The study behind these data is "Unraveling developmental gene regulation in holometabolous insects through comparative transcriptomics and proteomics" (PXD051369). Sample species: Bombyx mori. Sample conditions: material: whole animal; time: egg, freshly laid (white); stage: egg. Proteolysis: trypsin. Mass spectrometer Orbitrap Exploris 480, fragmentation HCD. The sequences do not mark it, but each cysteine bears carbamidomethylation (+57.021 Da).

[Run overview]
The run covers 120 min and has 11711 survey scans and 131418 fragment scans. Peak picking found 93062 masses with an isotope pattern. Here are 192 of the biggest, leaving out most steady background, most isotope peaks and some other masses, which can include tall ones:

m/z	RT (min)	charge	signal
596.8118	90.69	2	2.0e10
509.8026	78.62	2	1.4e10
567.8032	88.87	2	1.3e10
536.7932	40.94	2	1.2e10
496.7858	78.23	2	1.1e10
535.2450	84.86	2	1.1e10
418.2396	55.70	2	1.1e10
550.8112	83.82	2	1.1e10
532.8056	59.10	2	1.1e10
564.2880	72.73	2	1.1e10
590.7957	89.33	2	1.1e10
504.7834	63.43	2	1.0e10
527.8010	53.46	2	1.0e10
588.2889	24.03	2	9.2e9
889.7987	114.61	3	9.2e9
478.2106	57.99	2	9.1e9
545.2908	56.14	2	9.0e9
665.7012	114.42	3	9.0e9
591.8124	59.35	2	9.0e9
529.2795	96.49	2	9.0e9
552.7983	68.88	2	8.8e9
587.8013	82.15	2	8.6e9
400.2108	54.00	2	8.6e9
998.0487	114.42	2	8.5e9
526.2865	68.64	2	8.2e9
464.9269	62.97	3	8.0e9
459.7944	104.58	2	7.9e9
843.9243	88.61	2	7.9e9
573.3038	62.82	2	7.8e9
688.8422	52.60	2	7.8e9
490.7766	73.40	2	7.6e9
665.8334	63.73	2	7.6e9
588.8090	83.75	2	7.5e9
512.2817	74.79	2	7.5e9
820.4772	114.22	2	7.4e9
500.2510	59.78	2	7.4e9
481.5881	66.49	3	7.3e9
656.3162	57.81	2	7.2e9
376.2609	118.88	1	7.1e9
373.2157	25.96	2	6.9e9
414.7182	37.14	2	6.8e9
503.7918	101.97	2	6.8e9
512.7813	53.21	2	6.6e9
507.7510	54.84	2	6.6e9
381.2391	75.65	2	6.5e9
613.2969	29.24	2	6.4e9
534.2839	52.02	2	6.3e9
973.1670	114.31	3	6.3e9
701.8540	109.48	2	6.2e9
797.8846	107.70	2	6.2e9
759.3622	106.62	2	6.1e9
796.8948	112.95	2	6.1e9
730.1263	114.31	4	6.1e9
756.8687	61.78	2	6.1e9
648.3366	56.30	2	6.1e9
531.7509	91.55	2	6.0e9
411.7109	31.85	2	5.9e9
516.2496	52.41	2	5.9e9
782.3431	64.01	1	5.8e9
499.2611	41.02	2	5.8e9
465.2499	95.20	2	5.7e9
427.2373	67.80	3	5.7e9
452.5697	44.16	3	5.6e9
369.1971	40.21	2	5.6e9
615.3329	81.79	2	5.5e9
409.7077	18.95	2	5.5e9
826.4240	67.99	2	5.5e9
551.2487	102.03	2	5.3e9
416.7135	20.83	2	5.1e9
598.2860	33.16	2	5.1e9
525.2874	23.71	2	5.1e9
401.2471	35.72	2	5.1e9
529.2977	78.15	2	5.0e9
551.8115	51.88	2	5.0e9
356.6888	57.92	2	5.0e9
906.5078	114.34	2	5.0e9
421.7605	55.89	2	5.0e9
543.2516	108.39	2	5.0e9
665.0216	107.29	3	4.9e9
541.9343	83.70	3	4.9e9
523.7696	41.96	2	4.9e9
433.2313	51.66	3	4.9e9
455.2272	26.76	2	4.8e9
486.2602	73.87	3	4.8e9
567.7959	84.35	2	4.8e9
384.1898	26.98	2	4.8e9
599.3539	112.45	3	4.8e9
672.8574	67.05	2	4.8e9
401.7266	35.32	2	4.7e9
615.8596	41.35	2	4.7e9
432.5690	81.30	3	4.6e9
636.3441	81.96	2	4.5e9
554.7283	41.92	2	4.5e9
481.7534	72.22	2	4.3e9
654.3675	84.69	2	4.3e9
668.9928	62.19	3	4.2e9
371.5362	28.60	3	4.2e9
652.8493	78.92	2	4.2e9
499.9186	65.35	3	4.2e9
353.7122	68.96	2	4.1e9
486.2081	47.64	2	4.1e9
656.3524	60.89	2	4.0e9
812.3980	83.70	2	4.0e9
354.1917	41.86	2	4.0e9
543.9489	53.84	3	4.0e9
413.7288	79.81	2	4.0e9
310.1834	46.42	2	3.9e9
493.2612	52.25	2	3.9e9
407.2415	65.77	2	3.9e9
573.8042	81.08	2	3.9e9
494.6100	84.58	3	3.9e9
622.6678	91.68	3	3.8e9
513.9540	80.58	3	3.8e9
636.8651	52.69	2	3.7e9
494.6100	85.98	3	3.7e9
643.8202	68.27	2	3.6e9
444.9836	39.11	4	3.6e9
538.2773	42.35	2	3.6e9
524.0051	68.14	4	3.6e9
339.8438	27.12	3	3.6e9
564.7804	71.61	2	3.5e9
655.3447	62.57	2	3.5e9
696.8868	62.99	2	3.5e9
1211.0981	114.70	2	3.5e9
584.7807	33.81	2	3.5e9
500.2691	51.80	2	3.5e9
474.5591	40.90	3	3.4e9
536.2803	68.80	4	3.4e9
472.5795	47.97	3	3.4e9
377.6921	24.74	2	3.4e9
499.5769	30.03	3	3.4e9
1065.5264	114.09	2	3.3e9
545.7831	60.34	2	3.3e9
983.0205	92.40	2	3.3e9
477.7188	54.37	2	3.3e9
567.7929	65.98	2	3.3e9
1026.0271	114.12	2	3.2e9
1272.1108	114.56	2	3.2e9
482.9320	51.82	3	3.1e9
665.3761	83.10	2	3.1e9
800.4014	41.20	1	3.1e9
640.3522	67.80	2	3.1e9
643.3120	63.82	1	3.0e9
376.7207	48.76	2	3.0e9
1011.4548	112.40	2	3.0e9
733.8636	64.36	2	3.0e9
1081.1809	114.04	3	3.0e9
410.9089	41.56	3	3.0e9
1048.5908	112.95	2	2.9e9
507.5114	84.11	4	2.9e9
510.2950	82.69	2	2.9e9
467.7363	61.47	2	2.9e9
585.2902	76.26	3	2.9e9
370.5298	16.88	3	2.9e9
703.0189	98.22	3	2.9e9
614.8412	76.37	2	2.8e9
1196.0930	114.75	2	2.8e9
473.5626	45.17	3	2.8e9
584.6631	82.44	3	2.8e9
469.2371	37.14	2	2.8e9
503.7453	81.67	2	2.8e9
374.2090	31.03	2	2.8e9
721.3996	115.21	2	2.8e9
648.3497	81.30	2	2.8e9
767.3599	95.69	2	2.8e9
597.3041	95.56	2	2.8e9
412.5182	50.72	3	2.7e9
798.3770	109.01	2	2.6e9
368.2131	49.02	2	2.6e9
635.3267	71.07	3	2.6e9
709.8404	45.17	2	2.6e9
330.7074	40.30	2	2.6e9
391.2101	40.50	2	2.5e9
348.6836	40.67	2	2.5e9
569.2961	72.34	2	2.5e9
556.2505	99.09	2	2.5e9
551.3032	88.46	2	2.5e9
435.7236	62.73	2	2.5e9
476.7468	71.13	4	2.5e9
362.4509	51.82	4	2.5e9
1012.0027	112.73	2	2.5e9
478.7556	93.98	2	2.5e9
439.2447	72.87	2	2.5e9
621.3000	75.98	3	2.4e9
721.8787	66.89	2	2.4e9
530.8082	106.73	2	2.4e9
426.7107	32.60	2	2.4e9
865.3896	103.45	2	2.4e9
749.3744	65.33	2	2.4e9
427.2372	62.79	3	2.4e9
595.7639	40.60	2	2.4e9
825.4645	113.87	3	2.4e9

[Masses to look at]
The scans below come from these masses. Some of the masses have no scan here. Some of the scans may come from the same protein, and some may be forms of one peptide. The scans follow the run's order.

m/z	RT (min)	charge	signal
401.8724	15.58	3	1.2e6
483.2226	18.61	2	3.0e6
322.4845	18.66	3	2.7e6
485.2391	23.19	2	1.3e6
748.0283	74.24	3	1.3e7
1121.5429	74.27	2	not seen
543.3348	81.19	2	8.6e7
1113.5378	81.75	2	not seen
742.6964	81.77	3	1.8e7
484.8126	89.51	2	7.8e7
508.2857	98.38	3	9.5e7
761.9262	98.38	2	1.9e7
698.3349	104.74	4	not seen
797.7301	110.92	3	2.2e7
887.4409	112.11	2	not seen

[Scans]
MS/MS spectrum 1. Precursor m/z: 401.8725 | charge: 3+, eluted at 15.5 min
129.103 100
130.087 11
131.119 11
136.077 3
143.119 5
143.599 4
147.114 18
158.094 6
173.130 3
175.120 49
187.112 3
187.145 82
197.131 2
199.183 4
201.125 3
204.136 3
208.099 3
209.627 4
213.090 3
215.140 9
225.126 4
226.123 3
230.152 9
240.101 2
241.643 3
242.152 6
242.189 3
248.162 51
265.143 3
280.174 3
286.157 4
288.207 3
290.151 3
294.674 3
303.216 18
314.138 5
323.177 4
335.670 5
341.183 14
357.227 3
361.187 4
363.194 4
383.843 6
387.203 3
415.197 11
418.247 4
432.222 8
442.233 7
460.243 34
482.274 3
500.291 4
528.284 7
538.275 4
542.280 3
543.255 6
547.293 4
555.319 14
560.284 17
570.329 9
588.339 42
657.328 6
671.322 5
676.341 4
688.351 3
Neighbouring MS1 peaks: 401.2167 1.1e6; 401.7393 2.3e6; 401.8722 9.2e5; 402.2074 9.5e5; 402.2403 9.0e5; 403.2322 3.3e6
Best hit: EREIEEDKR (almost certain)
Ion assignments:
129.103 100 n/a
130.087 11 n/a
131.119 11 n/a
136.077 3 n/a
143.119 5 n/a
143.599 4 y(2)-NH3++
147.114 18 n/a
158.094 6 y(1)-NH3
173.130 3 n/a
175.120 49 y(1)
187.112 3 n/a
187.145 82 n/a
197.131 2 n/a
199.183 4 n/a
201.125 3 n/a
204.136 3 n/a
208.099 3 b(3)++
209.627 4 y(3)++
213.090 3 n/a
215.140 9 n/a
225.126 4 n/a
226.123 3 n/a
230.152 9 n/a
240.101 2 n/a
241.643 3 n/a
242.152 6 n/a
242.189 3 n/a
248.162 51 n/a
265.143 3 y(4)-H2O++
280.174 3 n/a
286.157 4 b(2)
288.207 3 n/a
290.151 3 n/a
294.674 3 n/a
303.216 18 y(2)
314.138 5 n/a
323.177 4 n/a
335.670 5 n/a
341.183 14 n/a
357.227 3 n/a
361.187 4 n/a
363.194 4 n/a
383.843 6 n/a
387.203 3 a(3)
415.197 11 b(3)
418.247 4 y(3)
432.222 8 n/a
442.233 7 n/a
460.243 34 n/a
482.274 3 n/a
500.291 4 a(4)
528.284 7 b(4)
538.275 4 n/a
542.280 3 n/a
543.255 6 n/a
547.293 4 y(4)
555.319 14 n/a
560.284 17 n/a
570.329 9 n/a
588.339 42 n/a
657.328 6 b(5)
671.322 5 n/a
676.341 4 y(5)
688.351 3 n/a

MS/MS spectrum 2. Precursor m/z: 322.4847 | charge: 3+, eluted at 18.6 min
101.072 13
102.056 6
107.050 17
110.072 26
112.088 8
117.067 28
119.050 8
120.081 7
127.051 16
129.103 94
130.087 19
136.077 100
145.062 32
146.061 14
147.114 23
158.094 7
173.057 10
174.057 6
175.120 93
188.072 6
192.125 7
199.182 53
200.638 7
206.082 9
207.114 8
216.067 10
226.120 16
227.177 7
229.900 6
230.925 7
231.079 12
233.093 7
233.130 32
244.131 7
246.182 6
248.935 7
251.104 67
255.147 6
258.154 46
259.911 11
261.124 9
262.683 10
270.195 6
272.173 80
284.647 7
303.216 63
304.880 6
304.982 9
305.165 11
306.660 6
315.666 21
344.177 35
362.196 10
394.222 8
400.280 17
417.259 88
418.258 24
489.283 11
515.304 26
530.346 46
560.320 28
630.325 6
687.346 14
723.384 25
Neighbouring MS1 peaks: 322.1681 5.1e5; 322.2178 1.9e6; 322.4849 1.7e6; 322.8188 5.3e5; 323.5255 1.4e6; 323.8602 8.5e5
Best hit: DYGDDKPR (almost certain)
Ion assignments:
101.072 13 n/a
102.056 6 n/a
107.050 17 n/a
110.072 26 n/a
112.088 8 immonium R-NH3
117.067 28 n/a
119.050 8 n/a
120.081 7 n/a
127.051 16 n/a
129.103 94 n/a
130.087 19 n/a
136.077 100 immonium Y
145.062 32 n/a
146.061 14 n/a
147.114 23 n/a
158.094 7 y(1)-NH3
173.057 10 n/a
174.057 6 n/a
175.120 93 y(1)
188.072 6 n/a
192.125 7 y(3)-NH3++
199.182 53 n/a
200.638 7 y(3)++
206.082 9 n/a
207.114 8 n/a
216.067 10 n/a
226.120 16 n/a
227.177 7 n/a
229.900 6 n/a
230.925 7 n/a
231.079 12 n/a
233.093 7 n/a
233.130 32 n/a
244.131 7 n/a
246.182 6 n/a
248.935 7 n/a
251.104 67 a(2)
255.147 6 y(2)-NH3
258.154 46 y(4)++
259.911 11 n/a
261.124 9 n/a
262.683 10 n/a
270.195 6 n/a
272.173 80 y(2)
284.647 7 n/a
303.216 63 n/a
304.880 6 n/a
304.982 9 n/a
305.165 11 n/a
306.660 6 y(5)-H2O++
315.666 21 y(5)++
344.177 35 y(6)++
362.196 10 n/a
394.222 8 n/a
400.280 17 n/a
417.259 88 n/a
418.258 24 n/a
489.283 11 n/a
515.304 26 n/a
530.346 46 n/a
560.320 28 n/a
630.325 6 y(5)
687.346 14 y(6)
723.384 25 n/a

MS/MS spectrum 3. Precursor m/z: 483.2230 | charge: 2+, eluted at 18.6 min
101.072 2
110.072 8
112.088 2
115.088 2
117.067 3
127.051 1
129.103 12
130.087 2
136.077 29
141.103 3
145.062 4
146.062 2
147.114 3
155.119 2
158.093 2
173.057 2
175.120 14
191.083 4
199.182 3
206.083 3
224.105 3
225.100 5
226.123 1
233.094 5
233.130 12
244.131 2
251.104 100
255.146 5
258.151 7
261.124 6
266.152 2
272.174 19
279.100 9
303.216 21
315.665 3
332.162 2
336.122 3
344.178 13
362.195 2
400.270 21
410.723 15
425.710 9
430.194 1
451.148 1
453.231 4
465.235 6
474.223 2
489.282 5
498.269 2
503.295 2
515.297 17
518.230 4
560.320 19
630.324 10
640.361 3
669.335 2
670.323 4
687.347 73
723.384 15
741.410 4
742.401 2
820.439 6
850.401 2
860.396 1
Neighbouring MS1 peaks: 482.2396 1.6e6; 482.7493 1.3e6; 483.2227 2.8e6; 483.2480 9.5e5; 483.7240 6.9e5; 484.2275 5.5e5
The same neutral mass as scan 2, at another charge and at about the same time. Recurring here: that scan's y(1), y(2), y(4)++, y(5), y(5)++, y(6) and y(6)++.
Best hit: DYGDDKPR (almost certain)
Ion assignments:
101.072 2 n/a
110.072 8 n/a
112.088 2 immonium R-NH3
115.088 2 n/a
117.067 3 n/a
127.051 1 n/a
129.103 12 n/a
130.087 2 n/a
136.077 29 immonium Y
141.103 3 n/a
145.062 4 GD-CO internal
146.062 2 n/a
147.114 3 n/a
155.119 2 n/a
158.093 2 y(1)-NH3
173.057 2 GD internal
175.120 14 y(1)
191.083 4 n/a
199.182 3 n/a
206.083 3 n/a
224.105 3 n/a
225.100 5 n/a
226.123 1 n/a
233.094 5 n/a
233.130 12 n/a
244.131 2 DK internal
251.104 100 a(2)
255.146 5 y(2)-NH3
258.151 7 y(4)++
261.124 6 n/a
266.152 2 n/a
272.174 19 y(2)
279.100 9 b(2)
303.216 21 n/a
315.665 3 y(5)++
332.162 2 n/a
336.122 3 b(3)
344.178 13 y(6)++
362.195 2 n/a
400.270 21 y(3)
410.723 15 n/a
425.710 9 y(7)++
430.194 1 n/a
451.148 1 b(4)
453.231 4 n/a
465.235 6 n/a
474.223 2 n/a
489.282 5 n/a
498.269 2 y(4)-NH3
503.295 2 n/a
515.297 17 y(4)
518.230 4 n/a
560.320 19 n/a
630.324 10 y(5)
640.361 3 n/a
669.335 2 y(6)-H2O
670.323 4 y(6)-NH3
687.347 73 y(6)
723.384 15 n/a
741.410 4 n/a
742.401 2 n/a
820.439 6 n/a
850.401 2 n/a
860.396 1 n/a

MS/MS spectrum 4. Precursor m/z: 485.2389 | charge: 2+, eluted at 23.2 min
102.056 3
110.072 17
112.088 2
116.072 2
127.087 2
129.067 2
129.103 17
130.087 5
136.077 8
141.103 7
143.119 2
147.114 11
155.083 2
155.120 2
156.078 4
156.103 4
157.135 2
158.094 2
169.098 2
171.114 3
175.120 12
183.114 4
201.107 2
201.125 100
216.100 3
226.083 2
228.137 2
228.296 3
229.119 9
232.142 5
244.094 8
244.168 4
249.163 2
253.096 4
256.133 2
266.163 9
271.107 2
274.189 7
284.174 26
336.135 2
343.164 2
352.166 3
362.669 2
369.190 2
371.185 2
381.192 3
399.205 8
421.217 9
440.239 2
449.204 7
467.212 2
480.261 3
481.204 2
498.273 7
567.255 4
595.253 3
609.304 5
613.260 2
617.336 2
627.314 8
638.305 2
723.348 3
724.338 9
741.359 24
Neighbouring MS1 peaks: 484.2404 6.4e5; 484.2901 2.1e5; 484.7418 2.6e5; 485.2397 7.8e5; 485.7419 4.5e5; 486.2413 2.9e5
Best hit: DINEVDHK (almost certain)
Ion assignments:
102.056 3 immonium E
110.072 17 immonium H
112.088 2 n/a
116.072 2 n/a
127.087 2 n/a
129.067 2 n/a
129.103 17 y(1)-H2O
130.087 5 y(1)-NH3
136.077 8 n/a
141.103 7 n/a
143.119 2 n/a
147.114 11 y(1)
155.083 2 n/a
155.120 2 n/a
156.078 4 n/a
156.103 4 n/a
157.135 2 n/a
158.094 2 n/a
169.098 2 n/a
171.114 3 n/a
175.120 12 n/a
183.114 4 n/a
201.107 2 n/a
201.125 100 a(2)
216.100 3 NE-CO internal
226.083 2 NE-H2O internal
228.137 2 IN internal
228.296 3 n/a
229.119 9 b(2)
232.142 5 n/a
244.094 8 NE internal
244.168 4 n/a
249.163 2 n/a
253.096 4 DH internal
256.133 2 n/a
266.163 9 y(2)-H2O
271.107 2 n/a
274.189 7 n/a
284.174 26 y(2)
336.135 2 n/a
343.164 2 b(3)
352.166 3 VDH internal
362.669 2 y(6)-NH3++
369.190 2 n/a
371.185 2 y(6)++
381.192 3 y(3)-H2O
399.205 8 y(3)
421.217 9 n/a
440.239 2 n/a
449.204 7 n/a
467.212 2 n/a
480.261 3 y(4)-H2O
481.204 2 EVDH internal
498.273 7 y(4)
567.255 4 n/a
595.253 3 n/a
609.304 5 y(5)-H2O
613.260 2 n/a
617.336 2 n/a
627.314 8 y(5)
638.305 2 n/a
723.348 3 y(6)-H2O
724.338 9 y(6)-NH3
741.359 24 y(6)

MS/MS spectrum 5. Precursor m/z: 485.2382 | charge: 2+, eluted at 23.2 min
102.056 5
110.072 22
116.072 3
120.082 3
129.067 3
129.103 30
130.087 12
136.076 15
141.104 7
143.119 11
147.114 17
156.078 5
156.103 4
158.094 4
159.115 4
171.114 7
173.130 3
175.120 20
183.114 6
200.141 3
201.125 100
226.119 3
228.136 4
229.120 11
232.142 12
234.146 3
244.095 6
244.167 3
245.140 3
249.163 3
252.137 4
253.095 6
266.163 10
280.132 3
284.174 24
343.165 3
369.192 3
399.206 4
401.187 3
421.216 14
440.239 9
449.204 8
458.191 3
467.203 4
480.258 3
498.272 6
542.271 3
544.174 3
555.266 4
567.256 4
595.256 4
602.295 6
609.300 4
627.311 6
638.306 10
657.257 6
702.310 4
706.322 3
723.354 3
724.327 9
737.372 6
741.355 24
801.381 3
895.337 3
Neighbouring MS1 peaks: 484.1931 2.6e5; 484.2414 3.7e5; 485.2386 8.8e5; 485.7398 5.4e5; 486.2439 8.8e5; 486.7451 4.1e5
The same precursor as scan 4 and at about the same time. Shared peaks include that scan's b(2), b(3), y(1), y(2), y(3), y(4), y(5) and y(6).
Best hit: DINEVDHK (almost certain)
Ion assignments:
102.056 5 immonium E
110.072 22 immonium H
116.072 3 n/a
120.082 3 n/a
129.067 3 n/a
129.103 30 y(1)-H2O
130.087 12 y(1)-NH3
136.076 15 n/a
141.104 7 n/a
143.119 11 n/a
147.114 17 y(1)
156.078 5 n/a
156.103 4 n/a
158.094 4 n/a
159.115 4 n/a
171.114 7 n/a
173.130 3 n/a
175.120 20 n/a
183.114 6 n/a
200.141 3 IN-CO internal
201.125 100 a(2)
226.119 3 n/a
228.136 4 IN internal
229.120 11 b(2)
232.142 12 n/a
234.146 3 n/a
244.095 6 NE internal
244.167 3 n/a
245.140 3 n/a
249.163 3 n/a
252.137 4 n/a
253.095 6 DH internal
266.163 10 y(2)-H2O
280.132 3 n/a
284.174 24 y(2)
343.165 3 b(3)
369.192 3 n/a
399.206 4 y(3)
401.187 3 n/a
421.216 14 n/a
440.239 9 n/a
449.204 8 n/a
458.191 3 NEVD internal
467.203 4 n/a
480.258 3 y(4)-H2O
498.272 6 y(4)
542.271 3 n/a
544.174 3 n/a
555.266 4 n/a
567.256 4 n/a
595.256 4 n/a
602.295 6 n/a
609.300 4 y(5)-H2O
627.311 6 y(5)
638.306 10 n/a
657.257 6 n/a
702.310 4 n/a
706.322 3 n/a
723.354 3 y(6)-H2O
724.327 9 y(6)-NH3
737.372 6 n/a
741.355 24 y(6)
801.381 3 n/a
895.337 3 n/a

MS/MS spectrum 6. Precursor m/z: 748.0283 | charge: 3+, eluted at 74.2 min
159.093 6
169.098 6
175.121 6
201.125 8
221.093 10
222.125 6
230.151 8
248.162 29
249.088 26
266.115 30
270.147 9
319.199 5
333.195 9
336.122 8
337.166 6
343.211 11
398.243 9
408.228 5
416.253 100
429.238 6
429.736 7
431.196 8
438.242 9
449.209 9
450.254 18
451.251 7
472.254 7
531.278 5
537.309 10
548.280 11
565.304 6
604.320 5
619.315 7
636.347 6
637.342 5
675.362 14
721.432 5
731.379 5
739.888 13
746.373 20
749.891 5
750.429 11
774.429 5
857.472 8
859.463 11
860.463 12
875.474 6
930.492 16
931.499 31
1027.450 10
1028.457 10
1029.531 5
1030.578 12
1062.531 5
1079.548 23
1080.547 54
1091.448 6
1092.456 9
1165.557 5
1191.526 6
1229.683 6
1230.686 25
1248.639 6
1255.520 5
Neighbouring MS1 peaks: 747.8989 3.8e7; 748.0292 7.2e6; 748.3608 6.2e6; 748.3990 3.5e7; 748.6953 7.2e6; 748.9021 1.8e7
Best hit: HQAIPGAVTLYGANM(+15.99)DDEPAR (highly likely)
Ion assignments:
159.093 6 n/a
169.098 6 n/a
175.121 6 y(1)
201.125 8 n/a
221.093 10 n/a
222.125 6 n/a
230.151 8 n/a
248.162 29 n/a
249.088 26 n/a
266.115 30 n/a
270.147 9 n/a
319.199 5 n/a
333.195 9 n/a
336.122 8 n/a
337.166 6 b(3)
343.211 11 y(3)
398.243 9 n/a
408.228 5 n/a
416.253 100 n/a
429.238 6 b(9)-H2O++
429.736 7 b(9)-NH3++
431.196 8 n/a
438.242 9 b(9)++
449.209 9 n/a
450.254 18 b(4)
451.251 7 n/a
472.254 7 y(4)
531.278 5 n/a
537.309 10 n/a
548.280 11 n/a
565.304 6 n/a
604.320 5 b(6)
619.315 7 n/a
636.347 6 n/a
637.342 5 n/a
675.362 14 b(7)
721.432 5 n/a
731.379 5 n/a
739.888 13 n/a
746.373 20 n/a
749.891 5 n/a
750.429 11 n/a
774.429 5 b(8)
857.472 8 b(9)-H2O
859.463 11 n/a
860.463 12 n/a
875.474 6 b(9)
930.492 16 n/a
931.499 31 n/a
1027.450 10 y(10)-CH4SO
1028.457 10 y(10)-CH4SO isotope
1029.531 5 n/a
1030.578 12 n/a
1062.531 5 n/a
1079.548 23 n/a
1080.547 54 n/a
1091.448 6 y(10)
1092.456 9 n/a
1165.557 5 n/a
1191.526 6 n/a
1229.683 6 n/a
1230.686 25 n/a
1248.639 6 n/a
1255.520 5 n/a

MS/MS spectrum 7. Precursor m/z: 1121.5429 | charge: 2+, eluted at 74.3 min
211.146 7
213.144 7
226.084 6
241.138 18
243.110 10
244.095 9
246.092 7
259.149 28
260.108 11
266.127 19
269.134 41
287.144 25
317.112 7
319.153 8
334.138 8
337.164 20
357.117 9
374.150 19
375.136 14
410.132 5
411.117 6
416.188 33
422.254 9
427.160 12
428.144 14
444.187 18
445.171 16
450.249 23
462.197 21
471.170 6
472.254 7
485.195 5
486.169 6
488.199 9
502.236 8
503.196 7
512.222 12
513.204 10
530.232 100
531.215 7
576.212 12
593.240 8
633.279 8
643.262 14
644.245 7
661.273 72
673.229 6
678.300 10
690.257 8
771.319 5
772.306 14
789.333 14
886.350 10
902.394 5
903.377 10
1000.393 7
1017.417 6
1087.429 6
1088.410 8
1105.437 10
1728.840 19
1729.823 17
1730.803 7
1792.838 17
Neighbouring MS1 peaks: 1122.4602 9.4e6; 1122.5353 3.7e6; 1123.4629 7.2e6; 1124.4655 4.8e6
The same neutral mass as scan 6, in a different charge state and at about the same time. The peaks in common include scan 6's b(3), b(4) and y(4).
Best hit: HQAIPGAVTLYGANM(+15.99)DDEPAR (about even)
Ion assignments:
211.146 7 n/a
213.144 7 n/a
226.084 6 n/a
241.138 18 n/a
243.110 10 n/a
244.095 9 n/a
246.092 7 n/a
259.149 28 n/a
260.108 11 n/a
266.127 19 b(2)
269.134 41 n/a
287.144 25 n/a
317.112 7 n/a
319.153 8 b(3)-H2O
334.138 8 n/a
337.164 20 b(3)
357.117 9 n/a
374.150 19 n/a
375.136 14 n/a
410.132 5 n/a
411.117 6 n/a
416.188 33 n/a
422.254 9 a(4)
427.160 12 n/a
428.144 14 n/a
444.187 18 n/a
445.171 16 n/a
450.249 23 b(4)
462.197 21 n/a
471.170 6 n/a
472.254 7 y(4)
485.195 5 n/a
486.169 6 n/a
488.199 9 n/a
502.236 8 n/a
503.196 7 n/a
512.222 12 n/a
513.204 10 n/a
530.232 100 n/a
531.215 7 n/a
576.212 12 n/a
593.240 8 n/a
633.279 8 n/a
643.262 14 n/a
644.245 7 n/a
661.273 72 n/a
673.229 6 n/a
678.300 10 n/a
690.257 8 n/a
771.319 5 n/a
772.306 14 n/a
789.333 14 n/a
886.350 10 n/a
902.394 5 n/a
903.377 10 n/a
1000.393 7 n/a
1017.417 6 n/a
1087.429 6 n/a
1088.410 8 n/a
1105.437 10 n/a
1728.840 19 y(17)-CH4SO
1729.823 17 n/a
1730.803 7 n/a
1792.838 17 y(17)

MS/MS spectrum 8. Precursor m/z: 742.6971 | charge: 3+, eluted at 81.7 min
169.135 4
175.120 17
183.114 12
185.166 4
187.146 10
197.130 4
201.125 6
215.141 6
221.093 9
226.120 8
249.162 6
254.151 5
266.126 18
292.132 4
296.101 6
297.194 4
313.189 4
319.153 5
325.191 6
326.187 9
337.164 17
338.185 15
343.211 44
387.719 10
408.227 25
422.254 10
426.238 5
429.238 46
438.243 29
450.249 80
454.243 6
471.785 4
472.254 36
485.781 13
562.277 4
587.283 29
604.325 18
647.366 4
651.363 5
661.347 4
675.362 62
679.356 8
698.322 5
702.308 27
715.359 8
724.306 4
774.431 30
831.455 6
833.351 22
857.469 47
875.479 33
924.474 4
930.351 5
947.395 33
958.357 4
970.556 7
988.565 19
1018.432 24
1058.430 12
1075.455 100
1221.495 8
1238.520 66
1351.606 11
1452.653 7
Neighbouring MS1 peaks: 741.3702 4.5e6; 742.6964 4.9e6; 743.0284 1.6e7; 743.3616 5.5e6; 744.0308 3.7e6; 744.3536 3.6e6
Compared with scan 6, the neutral mass is about 15.99 Da lighter. The peaks in common include scan 6's b(6), b(7), b(8), b(9), b(9)++, y(1), y(3) and y(4). Shifted by that mass: scan 6's y(10) to 1075.46.
Best hit: HQAIPGAVTLYGANMDDEPAR (almost certain)
Ion assignments:
169.135 4 n/a
175.120 17 y(1)
183.114 12 VT-H2O internal
185.166 4 n/a
187.146 10 TL-CO internal
197.130 4 TL-H2O internal
201.125 6 VT internal
215.141 6 TL internal
221.093 9 YG internal
226.120 8 PGA internal
249.162 6 n/a
254.151 5 n/a
266.126 18 b(2)
292.132 4 YGA internal
296.101 6 n/a
297.194 4 n/a
313.189 4 QAI internal
319.153 5 b(3)-H2O
325.191 6 PGAV internal
326.187 9 y(3)-NH3
337.164 17 b(3)
338.185 15 b(7)++
343.211 44 y(3)
387.719 10 b(8)++
408.227 25 n/a
422.254 10 a(4)
426.238 5 PGAVT internal
429.238 46 b(9)-H2O++
438.243 29 b(9)++
450.249 80 b(4)
454.243 6 y(4)-H2O
471.785 4 n/a
472.254 36 y(4)
485.781 13 b(10)-H2O++
562.277 4 n/a
587.283 29 y(5)
604.325 18 b(6)
647.366 4 a(7)
651.363 5 n/a
661.347 4 n/a
675.362 62 b(7)
679.356 8 n/a
698.322 5 n/a
702.308 27 y(6)
715.359 8 n/a
724.306 4 n/a
774.431 30 b(8)
831.455 6 n/a
833.351 22 y(7)
857.469 47 b(9)-H2O
875.479 33 b(9)
924.474 4 n/a
930.351 5 n/a
947.395 33 y(8)
958.357 4 n/a
970.556 7 b(10)-H2O
988.565 19 b(10)
1018.432 24 y(9)
1058.430 12 y(10)-NH3
1075.455 100 y(10)
1221.495 8 y(11)-NH3
1238.520 66 y(11)
1351.606 11 y(12)
1452.653 7 y(13)

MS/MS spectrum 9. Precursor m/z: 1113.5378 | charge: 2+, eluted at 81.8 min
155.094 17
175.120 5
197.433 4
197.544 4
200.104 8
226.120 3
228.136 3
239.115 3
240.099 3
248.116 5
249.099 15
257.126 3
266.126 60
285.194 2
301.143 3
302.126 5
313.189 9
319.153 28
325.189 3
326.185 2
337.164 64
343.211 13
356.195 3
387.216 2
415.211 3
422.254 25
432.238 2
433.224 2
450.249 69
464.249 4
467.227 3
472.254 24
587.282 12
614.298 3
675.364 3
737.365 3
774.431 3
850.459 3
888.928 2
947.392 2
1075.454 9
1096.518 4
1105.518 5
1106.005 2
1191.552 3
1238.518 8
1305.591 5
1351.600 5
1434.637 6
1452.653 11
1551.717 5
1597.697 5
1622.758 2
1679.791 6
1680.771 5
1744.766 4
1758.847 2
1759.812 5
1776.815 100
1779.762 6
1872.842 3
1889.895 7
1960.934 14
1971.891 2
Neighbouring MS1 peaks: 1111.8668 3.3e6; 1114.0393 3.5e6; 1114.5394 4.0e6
Same neutral mass as scan 8, at another charge and at about the same time. Shared peaks include that scan's y(3), y(4), y(5), y(8), y(10), y(11), y(12) and y(13).
Best hit: HQAIPGAVTLYGANMDDEPAR (almost certain)
Ion assignments:
155.094 17 n/a
175.120 5 y(1)
197.433 4 n/a
197.544 4 n/a
200.104 8 QA internal
226.120 3 PGA internal
228.136 3 GAV internal
239.115 3 n/a
240.099 3 n/a
248.116 5 b(2)-H2O
249.099 15 b(2)-NH3
257.126 3 n/a
266.126 60 b(2)
285.194 2 n/a
301.143 3 n/a
302.126 5 n/a
313.189 9 QAI internal
319.153 28 b(3)-H2O
325.189 3 PGAV internal
326.185 2 y(3)-NH3
337.164 64 b(3)
343.211 13 y(3)
356.195 3 n/a
387.216 2 n/a
415.211 3 n/a
422.254 25 a(4)
432.238 2 b(4)-H2O
433.224 2 b(4)-NH3
450.249 69 b(4)
464.249 4 n/a
467.227 3 n/a
472.254 24 y(4)
587.282 12 y(5)
614.298 3 n/a
675.364 3 b(7)
737.365 3 n/a
774.431 3 b(8)
850.459 3 n/a
888.928 2 y(17)++
947.392 2 y(8)
1075.454 9 y(10)
1096.518 4 n/a
1105.518 5 n/a
1106.005 2 n/a
1191.552 3 n/a
1238.518 8 y(11)
1305.591 5 n/a
1351.600 5 y(12)
1434.637 6 y(13)-H2O
1452.653 11 y(13)
1551.717 5 y(14)
1597.697 5 n/a
1622.758 2 y(15)
1679.791 6 y(16)
1680.771 5 n/a
1744.766 4 n/a
1758.847 2 n/a
1759.812 5 y(17)-NH3
1776.815 100 n/a
1779.762 6 n/a
1872.842 3 n/a
1889.895 7 n/a
1960.934 14 n/a
1971.891 2 n/a

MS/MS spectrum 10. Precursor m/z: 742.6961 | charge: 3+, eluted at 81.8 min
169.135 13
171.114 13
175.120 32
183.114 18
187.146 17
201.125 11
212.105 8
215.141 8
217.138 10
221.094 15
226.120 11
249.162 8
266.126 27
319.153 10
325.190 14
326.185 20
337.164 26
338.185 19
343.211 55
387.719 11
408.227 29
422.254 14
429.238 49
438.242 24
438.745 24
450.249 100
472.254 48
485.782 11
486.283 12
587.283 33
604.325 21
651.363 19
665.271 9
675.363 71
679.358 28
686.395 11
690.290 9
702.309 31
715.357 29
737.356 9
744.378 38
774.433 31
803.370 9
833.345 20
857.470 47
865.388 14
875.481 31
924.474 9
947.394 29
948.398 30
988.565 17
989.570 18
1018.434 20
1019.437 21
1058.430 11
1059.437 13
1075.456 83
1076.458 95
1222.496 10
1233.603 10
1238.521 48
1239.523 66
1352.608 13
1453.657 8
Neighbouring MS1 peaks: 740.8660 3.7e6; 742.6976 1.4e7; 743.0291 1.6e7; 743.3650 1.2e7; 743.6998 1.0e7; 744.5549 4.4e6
Same precursor as scan 8 and at about the same time. Recurring here: that scan's y(4), y(5), y(6), y(7), y(8), y(9), y(10) and y(11).
Best hit: HQAIPGAVTLYGANMDDEPAR (almost certain)
Ion assignments:
169.135 13 n/a
171.114 13 AV internal
175.120 32 y(1)
183.114 18 VT-H2O internal
187.146 17 TL-CO internal
201.125 11 VT internal
212.105 8 n/a
215.141 8 TL internal
217.138 10 n/a
221.094 15 YG internal
226.120 11 PGA internal
249.162 8 n/a
266.126 27 b(2)
319.153 10 b(3)-H2O
325.190 14 PGAV internal
326.185 20 y(3)-NH3
337.164 26 b(3)
338.185 19 b(7)++
343.211 55 y(3)
387.719 11 b(8)++
408.227 29 n/a
422.254 14 a(4)
429.238 49 b(9)-H2O++
438.242 24 b(9)++
438.745 24 b(9)++ isotope
450.249 100 b(4)
472.254 48 y(4)
485.782 11 b(10)-H2O++
486.283 12 b(10)-H2O++ isotope
587.283 33 y(5)
604.325 21 b(6)
651.363 19 n/a
665.271 9 n/a
675.363 71 b(7)
679.358 28 n/a
686.395 11 n/a
690.290 9 n/a
702.309 31 y(6)
715.357 29 n/a
737.356 9 n/a
744.378 38 n/a
774.433 31 b(8)
803.370 9 y(15)-NH3++
833.345 20 y(7)
857.470 47 b(9)-H2O
865.388 14 n/a
875.481 31 b(9)
924.474 9 n/a
947.394 29 y(8)
948.398 30 y(8) isotope
988.565 17 b(10)
989.570 18 b(10) isotope
1018.434 20 y(9)
1019.437 21 y(9) isotope
1058.430 11 y(10)-NH3
1059.437 13 y(10)-NH3 isotope
1075.456 83 y(10)
1076.458 95 y(10) isotope
1222.496 10 n/a
1233.603 10 n/a
1238.521 48 y(11)
1239.523 66 y(11) isotope
1352.608 13 n/a
1453.657 8 n/a

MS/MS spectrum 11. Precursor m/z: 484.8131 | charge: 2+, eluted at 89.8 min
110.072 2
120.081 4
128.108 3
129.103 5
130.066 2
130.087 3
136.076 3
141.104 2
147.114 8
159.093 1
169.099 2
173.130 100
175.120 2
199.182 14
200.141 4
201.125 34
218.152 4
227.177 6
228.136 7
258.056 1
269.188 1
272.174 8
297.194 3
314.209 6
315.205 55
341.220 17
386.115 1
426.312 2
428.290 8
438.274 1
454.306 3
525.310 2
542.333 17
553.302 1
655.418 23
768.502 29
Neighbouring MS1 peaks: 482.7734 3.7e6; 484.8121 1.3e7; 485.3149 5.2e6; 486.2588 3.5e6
Best hit: SLLINLPAK (almost certain)
Ion assignments:
110.072 2 n/a
120.081 4 n/a
128.108 3 n/a
129.103 5 y(1)-H2O
130.066 2 n/a
130.087 3 y(1)-NH3
136.076 3 n/a
141.104 2 PA-CO internal
147.114 8 y(1)
159.093 1 n/a
169.099 2 PA internal
173.130 100 a(2)
175.120 2 n/a
199.182 14 LL-CO internal
200.141 4 y(2)-H2O
201.125 34 b(2)
218.152 4 y(2)
227.177 6 LL internal
228.136 7 IN internal
258.056 1 n/a
269.188 1 n/a
272.174 8 n/a
297.194 3 y(3)-H2O
314.209 6 b(3)
315.205 55 y(3)
341.220 17 LIN internal
386.115 1 n/a
426.312 2 n/a
428.290 8 y(4)
438.274 1 INLP internal
454.306 3 LLIN internal
525.310 2 y(5)-NH3
542.333 17 y(5)
553.302 1 n/a
655.418 23 y(6)
768.502 29 y(7)

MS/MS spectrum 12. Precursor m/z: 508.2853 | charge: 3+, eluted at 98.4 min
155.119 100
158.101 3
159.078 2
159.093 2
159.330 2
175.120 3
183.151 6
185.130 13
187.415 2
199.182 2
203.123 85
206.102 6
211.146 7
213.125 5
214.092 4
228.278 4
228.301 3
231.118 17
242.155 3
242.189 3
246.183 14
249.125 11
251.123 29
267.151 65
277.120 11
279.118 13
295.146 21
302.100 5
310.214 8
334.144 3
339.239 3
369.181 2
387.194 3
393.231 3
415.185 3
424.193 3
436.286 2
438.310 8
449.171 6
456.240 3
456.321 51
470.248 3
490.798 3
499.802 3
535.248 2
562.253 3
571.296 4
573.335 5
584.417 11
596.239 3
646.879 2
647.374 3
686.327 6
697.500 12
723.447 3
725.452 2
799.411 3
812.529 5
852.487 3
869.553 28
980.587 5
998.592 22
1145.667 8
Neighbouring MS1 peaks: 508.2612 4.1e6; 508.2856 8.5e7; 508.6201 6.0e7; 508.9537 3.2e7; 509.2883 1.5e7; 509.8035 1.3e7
Best hit: VMFFEGDIKPIVK (almost certain)
Ion assignments:
155.119 100 n/a
158.101 3 n/a
159.078 2 n/a
159.093 2 n/a
159.330 2 n/a
175.120 3 n/a
183.151 6 n/a
185.130 13 n/a
187.415 2 n/a
199.182 2 n/a
203.123 85 a(2)
206.102 6 n/a
211.146 7 n/a
213.125 5 n/a
214.092 4 n/a
228.278 4 n/a
228.301 3 n/a
231.118 17 b(2)
242.155 3 n/a
242.189 3 n/a
246.183 14 y(2)
249.125 11 n/a
251.123 29 n/a
267.151 65 n/a
277.120 11 n/a
279.118 13 n/a
295.146 21 n/a
302.100 5 EGD internal
310.214 8 PIV internal
334.144 3 FEG internal
339.239 3 IKP internal
369.181 2 n/a
387.194 3 n/a
393.231 3 n/a
415.185 3 EGDI internal
424.193 3 n/a
436.286 2 n/a
438.310 8 y(4)-H2O
449.171 6 FEGD internal
456.240 3 n/a
456.321 51 y(4)
470.248 3 n/a
490.798 3 y(9)-H2O++
499.802 3 y(9)++
535.248 2 n/a
562.253 3 n/a
571.296 4 n/a
573.335 5 y(10)++
584.417 11 y(5)
596.239 3 n/a
646.879 2 y(11)++
647.374 3 n/a
686.327 6 n/a
697.500 12 y(6)
723.447 3 n/a
725.452 2 n/a
799.411 3 n/a
812.529 5 y(7)
852.487 3 n/a
869.553 28 y(8)
980.587 5 y(9)-H2O
998.592 22 y(9)
1145.667 8 y(10)

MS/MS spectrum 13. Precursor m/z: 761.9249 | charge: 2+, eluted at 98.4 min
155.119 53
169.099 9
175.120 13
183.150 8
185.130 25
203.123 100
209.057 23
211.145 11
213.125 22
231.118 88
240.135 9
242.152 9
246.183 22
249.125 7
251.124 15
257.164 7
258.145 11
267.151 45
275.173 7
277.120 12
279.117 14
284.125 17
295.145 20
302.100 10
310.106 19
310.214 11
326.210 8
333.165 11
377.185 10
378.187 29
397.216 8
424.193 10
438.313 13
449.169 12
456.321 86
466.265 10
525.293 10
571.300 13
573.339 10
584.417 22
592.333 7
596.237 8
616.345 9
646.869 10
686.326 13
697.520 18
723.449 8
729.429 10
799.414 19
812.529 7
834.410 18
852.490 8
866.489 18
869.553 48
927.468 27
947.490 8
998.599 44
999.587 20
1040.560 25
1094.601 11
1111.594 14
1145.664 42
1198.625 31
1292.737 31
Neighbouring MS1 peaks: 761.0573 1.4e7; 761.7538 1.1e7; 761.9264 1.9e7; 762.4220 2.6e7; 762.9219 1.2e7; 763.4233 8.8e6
Same neutral mass as scan 12, in a different charge state and at about the same time. Recurring here: scan 12's y(4), y(5), y(7), y(8), y(9), y(10), y(10)++ and y(11)++.
Best hit: VMFFEGDIKPIVK (almost certain)
Ion assignments:
155.119 53 n/a
169.099 9 n/a
175.120 13 n/a
183.150 8 PI-CO internal
185.130 25 n/a
203.123 100 a(2)
209.057 23 n/a
211.145 11 PI internal
213.125 22 n/a
231.118 88 b(2)
240.135 9 n/a
242.152 9 n/a
246.183 22 y(2)
249.125 7 FE-CO internal
251.124 15 MF-CO internal
257.164 7 n/a
258.145 11 n/a
267.151 45 FF-CO internal
275.173 7 n/a
277.120 12 FE internal
279.117 14 MF internal
284.125 17 n/a
295.145 20 FF internal
302.100 10 EGD internal
310.106 19 n/a
310.214 11 PIV internal
326.210 8 n/a
333.165 11 n/a
377.185 10 n/a
378.187 29 b(3)
397.216 8 n/a
424.193 10 n/a
438.313 13 y(4)-H2O
449.169 12 FEGD internal
456.321 86 y(4)
466.265 10 n/a
525.293 10 n/a
571.300 13 n/a
573.339 10 y(10)++
584.417 22 y(5)
592.333 7 n/a
596.237 8 n/a
616.345 9 n/a
646.869 10 y(11)++
686.326 13 n/a
697.520 18 n/a
723.449 8 n/a
729.429 10 n/a
799.414 19 n/a
812.529 7 y(7)
834.410 18 n/a
852.490 8 n/a
866.489 18 n/a
869.553 48 y(8)
927.468 27 n/a
947.490 8 n/a
998.599 44 y(9)
999.587 20 n/a
1040.560 25 n/a
1094.601 11 n/a
1111.594 14 n/a
1145.664 42 y(10)
1198.625 31 n/a
1292.737 31 y(11)

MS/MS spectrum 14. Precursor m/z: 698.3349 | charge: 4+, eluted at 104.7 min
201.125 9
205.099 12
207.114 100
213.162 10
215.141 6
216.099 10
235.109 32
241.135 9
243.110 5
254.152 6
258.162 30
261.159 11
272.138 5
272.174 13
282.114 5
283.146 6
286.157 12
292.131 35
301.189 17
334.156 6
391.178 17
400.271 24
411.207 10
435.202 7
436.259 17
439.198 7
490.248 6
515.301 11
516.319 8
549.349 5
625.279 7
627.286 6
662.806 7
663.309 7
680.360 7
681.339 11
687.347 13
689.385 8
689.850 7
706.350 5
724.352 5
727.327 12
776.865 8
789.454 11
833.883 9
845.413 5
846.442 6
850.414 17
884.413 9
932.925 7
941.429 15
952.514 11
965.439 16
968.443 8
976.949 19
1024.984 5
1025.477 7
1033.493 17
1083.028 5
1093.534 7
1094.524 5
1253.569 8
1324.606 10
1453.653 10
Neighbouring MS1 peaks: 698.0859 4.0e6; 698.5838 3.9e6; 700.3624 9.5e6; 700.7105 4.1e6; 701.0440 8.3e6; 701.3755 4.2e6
Best hit: SFGFWVLANTNVEACKDYGDDKPR as its M+1 isotope (almost certain)
Ion assignments:
201.125 9 n/a
205.099 12 FG internal
207.114 100 a(2)
213.162 10 VL internal
215.141 6 n/a
216.099 10 NT internal
235.109 32 b(2)
241.135 9 n/a
243.110 5 n/a
254.152 6 n/a
258.162 30 WV-CO internal
261.159 11 n/a
272.138 5 n/a
272.174 13 y(2)
282.114 5 n/a
283.146 6 n/a
286.157 12 WV internal
292.131 35 b(3)
301.189 17 n/a
334.156 6 FW internal
391.178 17 GFW internal
400.271 24 y(3)
411.207 10 a(4)
435.202 7 n/a
436.259 17 n/a
439.198 7 b(4)
490.248 6 GFWV internal
515.301 11 y(4)
516.319 8 n/a
549.349 5 n/a
625.279 7 b(5)
627.286 6 y(10)++
662.806 7 y(11)++
663.309 7 y(11)++ isotope
680.360 7 n/a
681.339 11 n/a
687.347 13 y(6)
689.385 8 n/a
689.850 7 n/a
706.350 5 b(6)-H2O
724.352 5 b(6)
727.327 12 y(12)++
776.865 8 y(13)++
789.454 11 n/a
833.883 9 y(14)++
845.413 5 n/a
846.442 6 n/a
850.414 17 y(7)
884.413 9 y(15)++
932.925 7 y(16)-NH3++
941.429 15 y(16)++
952.514 11 n/a
965.439 16 y(8)
968.443 8 y(17)-NH3++
976.949 19 y(17)++
1024.984 5 y(18)-NH3++
1025.477 7 y(18)-NH3++ isotope
1033.493 17 y(18)++
1083.028 5 y(19)++
1093.534 7 y(9)
1094.524 5 n/a
1253.569 8 y(10)
1324.606 10 y(11)
1453.653 10 y(12)

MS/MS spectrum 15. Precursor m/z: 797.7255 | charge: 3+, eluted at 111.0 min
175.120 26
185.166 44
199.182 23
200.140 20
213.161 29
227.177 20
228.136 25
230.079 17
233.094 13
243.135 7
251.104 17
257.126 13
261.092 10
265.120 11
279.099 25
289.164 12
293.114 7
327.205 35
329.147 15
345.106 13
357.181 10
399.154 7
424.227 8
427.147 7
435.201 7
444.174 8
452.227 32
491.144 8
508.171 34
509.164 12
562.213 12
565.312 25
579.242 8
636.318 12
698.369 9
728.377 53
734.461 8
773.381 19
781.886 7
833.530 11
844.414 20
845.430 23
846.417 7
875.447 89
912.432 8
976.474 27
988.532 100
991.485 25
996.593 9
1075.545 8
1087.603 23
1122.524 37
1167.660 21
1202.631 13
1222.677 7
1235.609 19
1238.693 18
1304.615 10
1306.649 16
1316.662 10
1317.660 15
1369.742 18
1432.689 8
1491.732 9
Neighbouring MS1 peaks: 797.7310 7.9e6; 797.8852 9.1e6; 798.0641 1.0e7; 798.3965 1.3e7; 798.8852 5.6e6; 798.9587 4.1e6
Best hit: VLNLEMEAGQAIMFAHCTSLR (highly likely)
Ion assignments:
175.120 26 y(1)
185.166 44 a(2)
199.182 23 n/a
200.140 20 n/a
213.161 29 b(2)
227.177 20 n/a
228.136 25 n/a
230.079 17 n/a
233.094 13 n/a
243.135 7 n/a
251.104 17 n/a
257.126 13 AGQ internal
261.092 10 n/a
265.120 11 n/a
279.099 25 n/a
289.164 12 n/a
293.114 7 n/a
327.205 35 b(3)
329.147 15 n/a
345.106 13 n/a
357.181 10 NLE internal
399.154 7 n/a
424.227 8 n/a
427.147 7 n/a
435.201 7 n/a
444.174 8 n/a
452.227 32 n/a
491.144 8 n/a
508.171 34 n/a
509.164 12 n/a
562.213 12 n/a
565.312 25 n/a
579.242 8 n/a
636.318 12 y(5)
698.369 9 n/a
728.377 53 n/a
734.461 8 n/a
773.381 19 y(6)
781.886 7 y(14)++
833.530 11 n/a
844.414 20 y(7)
845.430 23 n/a
846.417 7 y(15)++
875.447 89 n/a
912.432 8 n/a
976.474 27 n/a
988.532 100 n/a
991.485 25 y(8)
996.593 9 n/a
1075.545 8 n/a
1087.603 23 n/a
1122.524 37 y(9)
1167.660 21 n/a
1202.631 13 n/a
1222.677 7 n/a
1235.609 19 y(10)
1238.693 18 n/a
1304.615 10 n/a
1306.649 16 y(11)
1316.662 10 n/a
1317.660 15 n/a
1369.742 18 n/a
1432.689 8 n/a
1491.732 9 y(13)

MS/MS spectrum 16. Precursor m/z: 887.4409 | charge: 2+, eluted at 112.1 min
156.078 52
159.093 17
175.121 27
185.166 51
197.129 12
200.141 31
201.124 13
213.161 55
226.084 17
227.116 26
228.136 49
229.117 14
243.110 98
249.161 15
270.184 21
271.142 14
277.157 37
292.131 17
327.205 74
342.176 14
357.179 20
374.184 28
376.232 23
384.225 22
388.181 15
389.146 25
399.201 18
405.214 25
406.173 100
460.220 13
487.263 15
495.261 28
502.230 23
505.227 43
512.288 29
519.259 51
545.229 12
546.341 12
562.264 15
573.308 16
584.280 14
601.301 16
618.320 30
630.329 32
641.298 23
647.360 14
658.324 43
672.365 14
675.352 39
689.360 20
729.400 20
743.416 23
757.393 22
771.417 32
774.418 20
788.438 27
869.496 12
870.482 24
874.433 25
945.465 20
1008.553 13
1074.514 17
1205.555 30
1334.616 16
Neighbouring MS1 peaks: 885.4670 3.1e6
Compared with scan 15, the neutral mass is about 617.29 Da lighter. The peaks in common include scan 15's b(2) and b(3). Moved by the same mass: scan 15's y(9) to 505.23 (y(4) here), y(13) to 874.43 (y(8) here).
Best hit: VLNLEMEAGQAIMFAH (almost certain)
Ion assignments:
156.078 52 y(1)
159.093 17 n/a
175.121 27 n/a
185.166 51 a(2)
197.129 12 n/a
200.141 31 n/a
201.124 13 n/a
213.161 55 b(2)
226.084 17 n/a
227.116 26 y(2)
228.136 49 n/a
229.117 14 n/a
243.110 98 n/a
249.161 15 n/a
270.184 21 n/a
271.142 14 n/a
277.157 37 n/a
292.131 17 n/a
327.205 74 b(3)
342.176 14 n/a
357.179 20 NLE internal
374.184 28 y(3)
376.232 23 n/a
384.225 22 n/a
388.181 15 n/a
389.146 25 n/a
399.201 18 n/a
405.214 25 n/a
406.173 100 n/a
460.220 13 n/a
487.263 15 n/a
495.261 28 n/a
502.230 23 n/a
505.227 43 y(4)
512.288 29 n/a
519.259 51 n/a
545.229 12 n/a
546.341 12 n/a
562.264 15 n/a
573.308 16 n/a
584.280 14 n/a
601.301 16 n/a
618.320 30 n/a
630.329 32 n/a
641.298 23 n/a
647.360 14 n/a
658.324 43 n/a
672.365 14 n/a
675.352 39 n/a
689.360 20 n/a
729.400 20 n/a
743.416 23 n/a
757.393 22 n/a
771.417 32 n/a
774.418 20 n/a
788.438 27 n/a
869.496 12 n/a
870.482 24 n/a
874.433 25 y(8)
945.465 20 y(9)
1008.553 13 n/a
1074.514 17 y(10)
1205.555 30 y(11)
1334.616 16 n/a

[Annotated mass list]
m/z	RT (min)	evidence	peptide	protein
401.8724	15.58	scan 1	EREIEEDKR	Heparanase (A0A8R1WL61)
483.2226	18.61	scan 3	DYGDDKPR	Heparanase (A0A8R1WL61)
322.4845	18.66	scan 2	DYGDDKPR	Heparanase (A0A8R1WL61)
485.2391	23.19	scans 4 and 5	DINEVDHK	Heparanase (A0A8R1WL61)
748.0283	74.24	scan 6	HQAIPGAVTLYGANM(+15.99)DDEPAR	Heparanase (A0A8R1WL61)
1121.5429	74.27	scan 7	HQAIPGAVTLYGANM(+15.99)DDEPAR (uncertain)	Heparanase (A0A8R1WL61), if the peptide is right
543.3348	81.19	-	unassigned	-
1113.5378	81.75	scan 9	HQAIPGAVTLYGANMDDEPAR	Heparanase (A0A8R1WL61)
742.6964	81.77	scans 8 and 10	HQAIPGAVTLYGANMDDEPAR	Heparanase (A0A8R1WL61)
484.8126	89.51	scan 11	SLLINLPAK	Heparanase (A0A8R1WL61)
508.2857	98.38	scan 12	VMFFEGDIKPIVK	Heparanase (A0A8R1WL61)
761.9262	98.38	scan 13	VMFFEGDIKPIVK	Heparanase (A0A8R1WL61)
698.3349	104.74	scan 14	SFGFWVLANTNVEACKDYGDDKPR as its M+1 isotope	Heparanase (A0A8R1WL61)
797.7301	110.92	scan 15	VLNLEMEAGQAIMFAHCTSLR	Heparanase (A0A8R1WL61)
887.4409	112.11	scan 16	VLNLEMEAGQAIMFAH	Heparanase (A0A8R1WL61)

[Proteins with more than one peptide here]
- Scans 1, 2, 3, 4, 5, 6, 8, 9, 10, 11, 12, 13, 14, 15 and 16: 9 peptides of Heparanase (A0A8R1WL61). These scans cover residues 326-367, 400-412, 419-451, 516-524 and 601-608 of its 698 residues. Scan 7 may belong here too.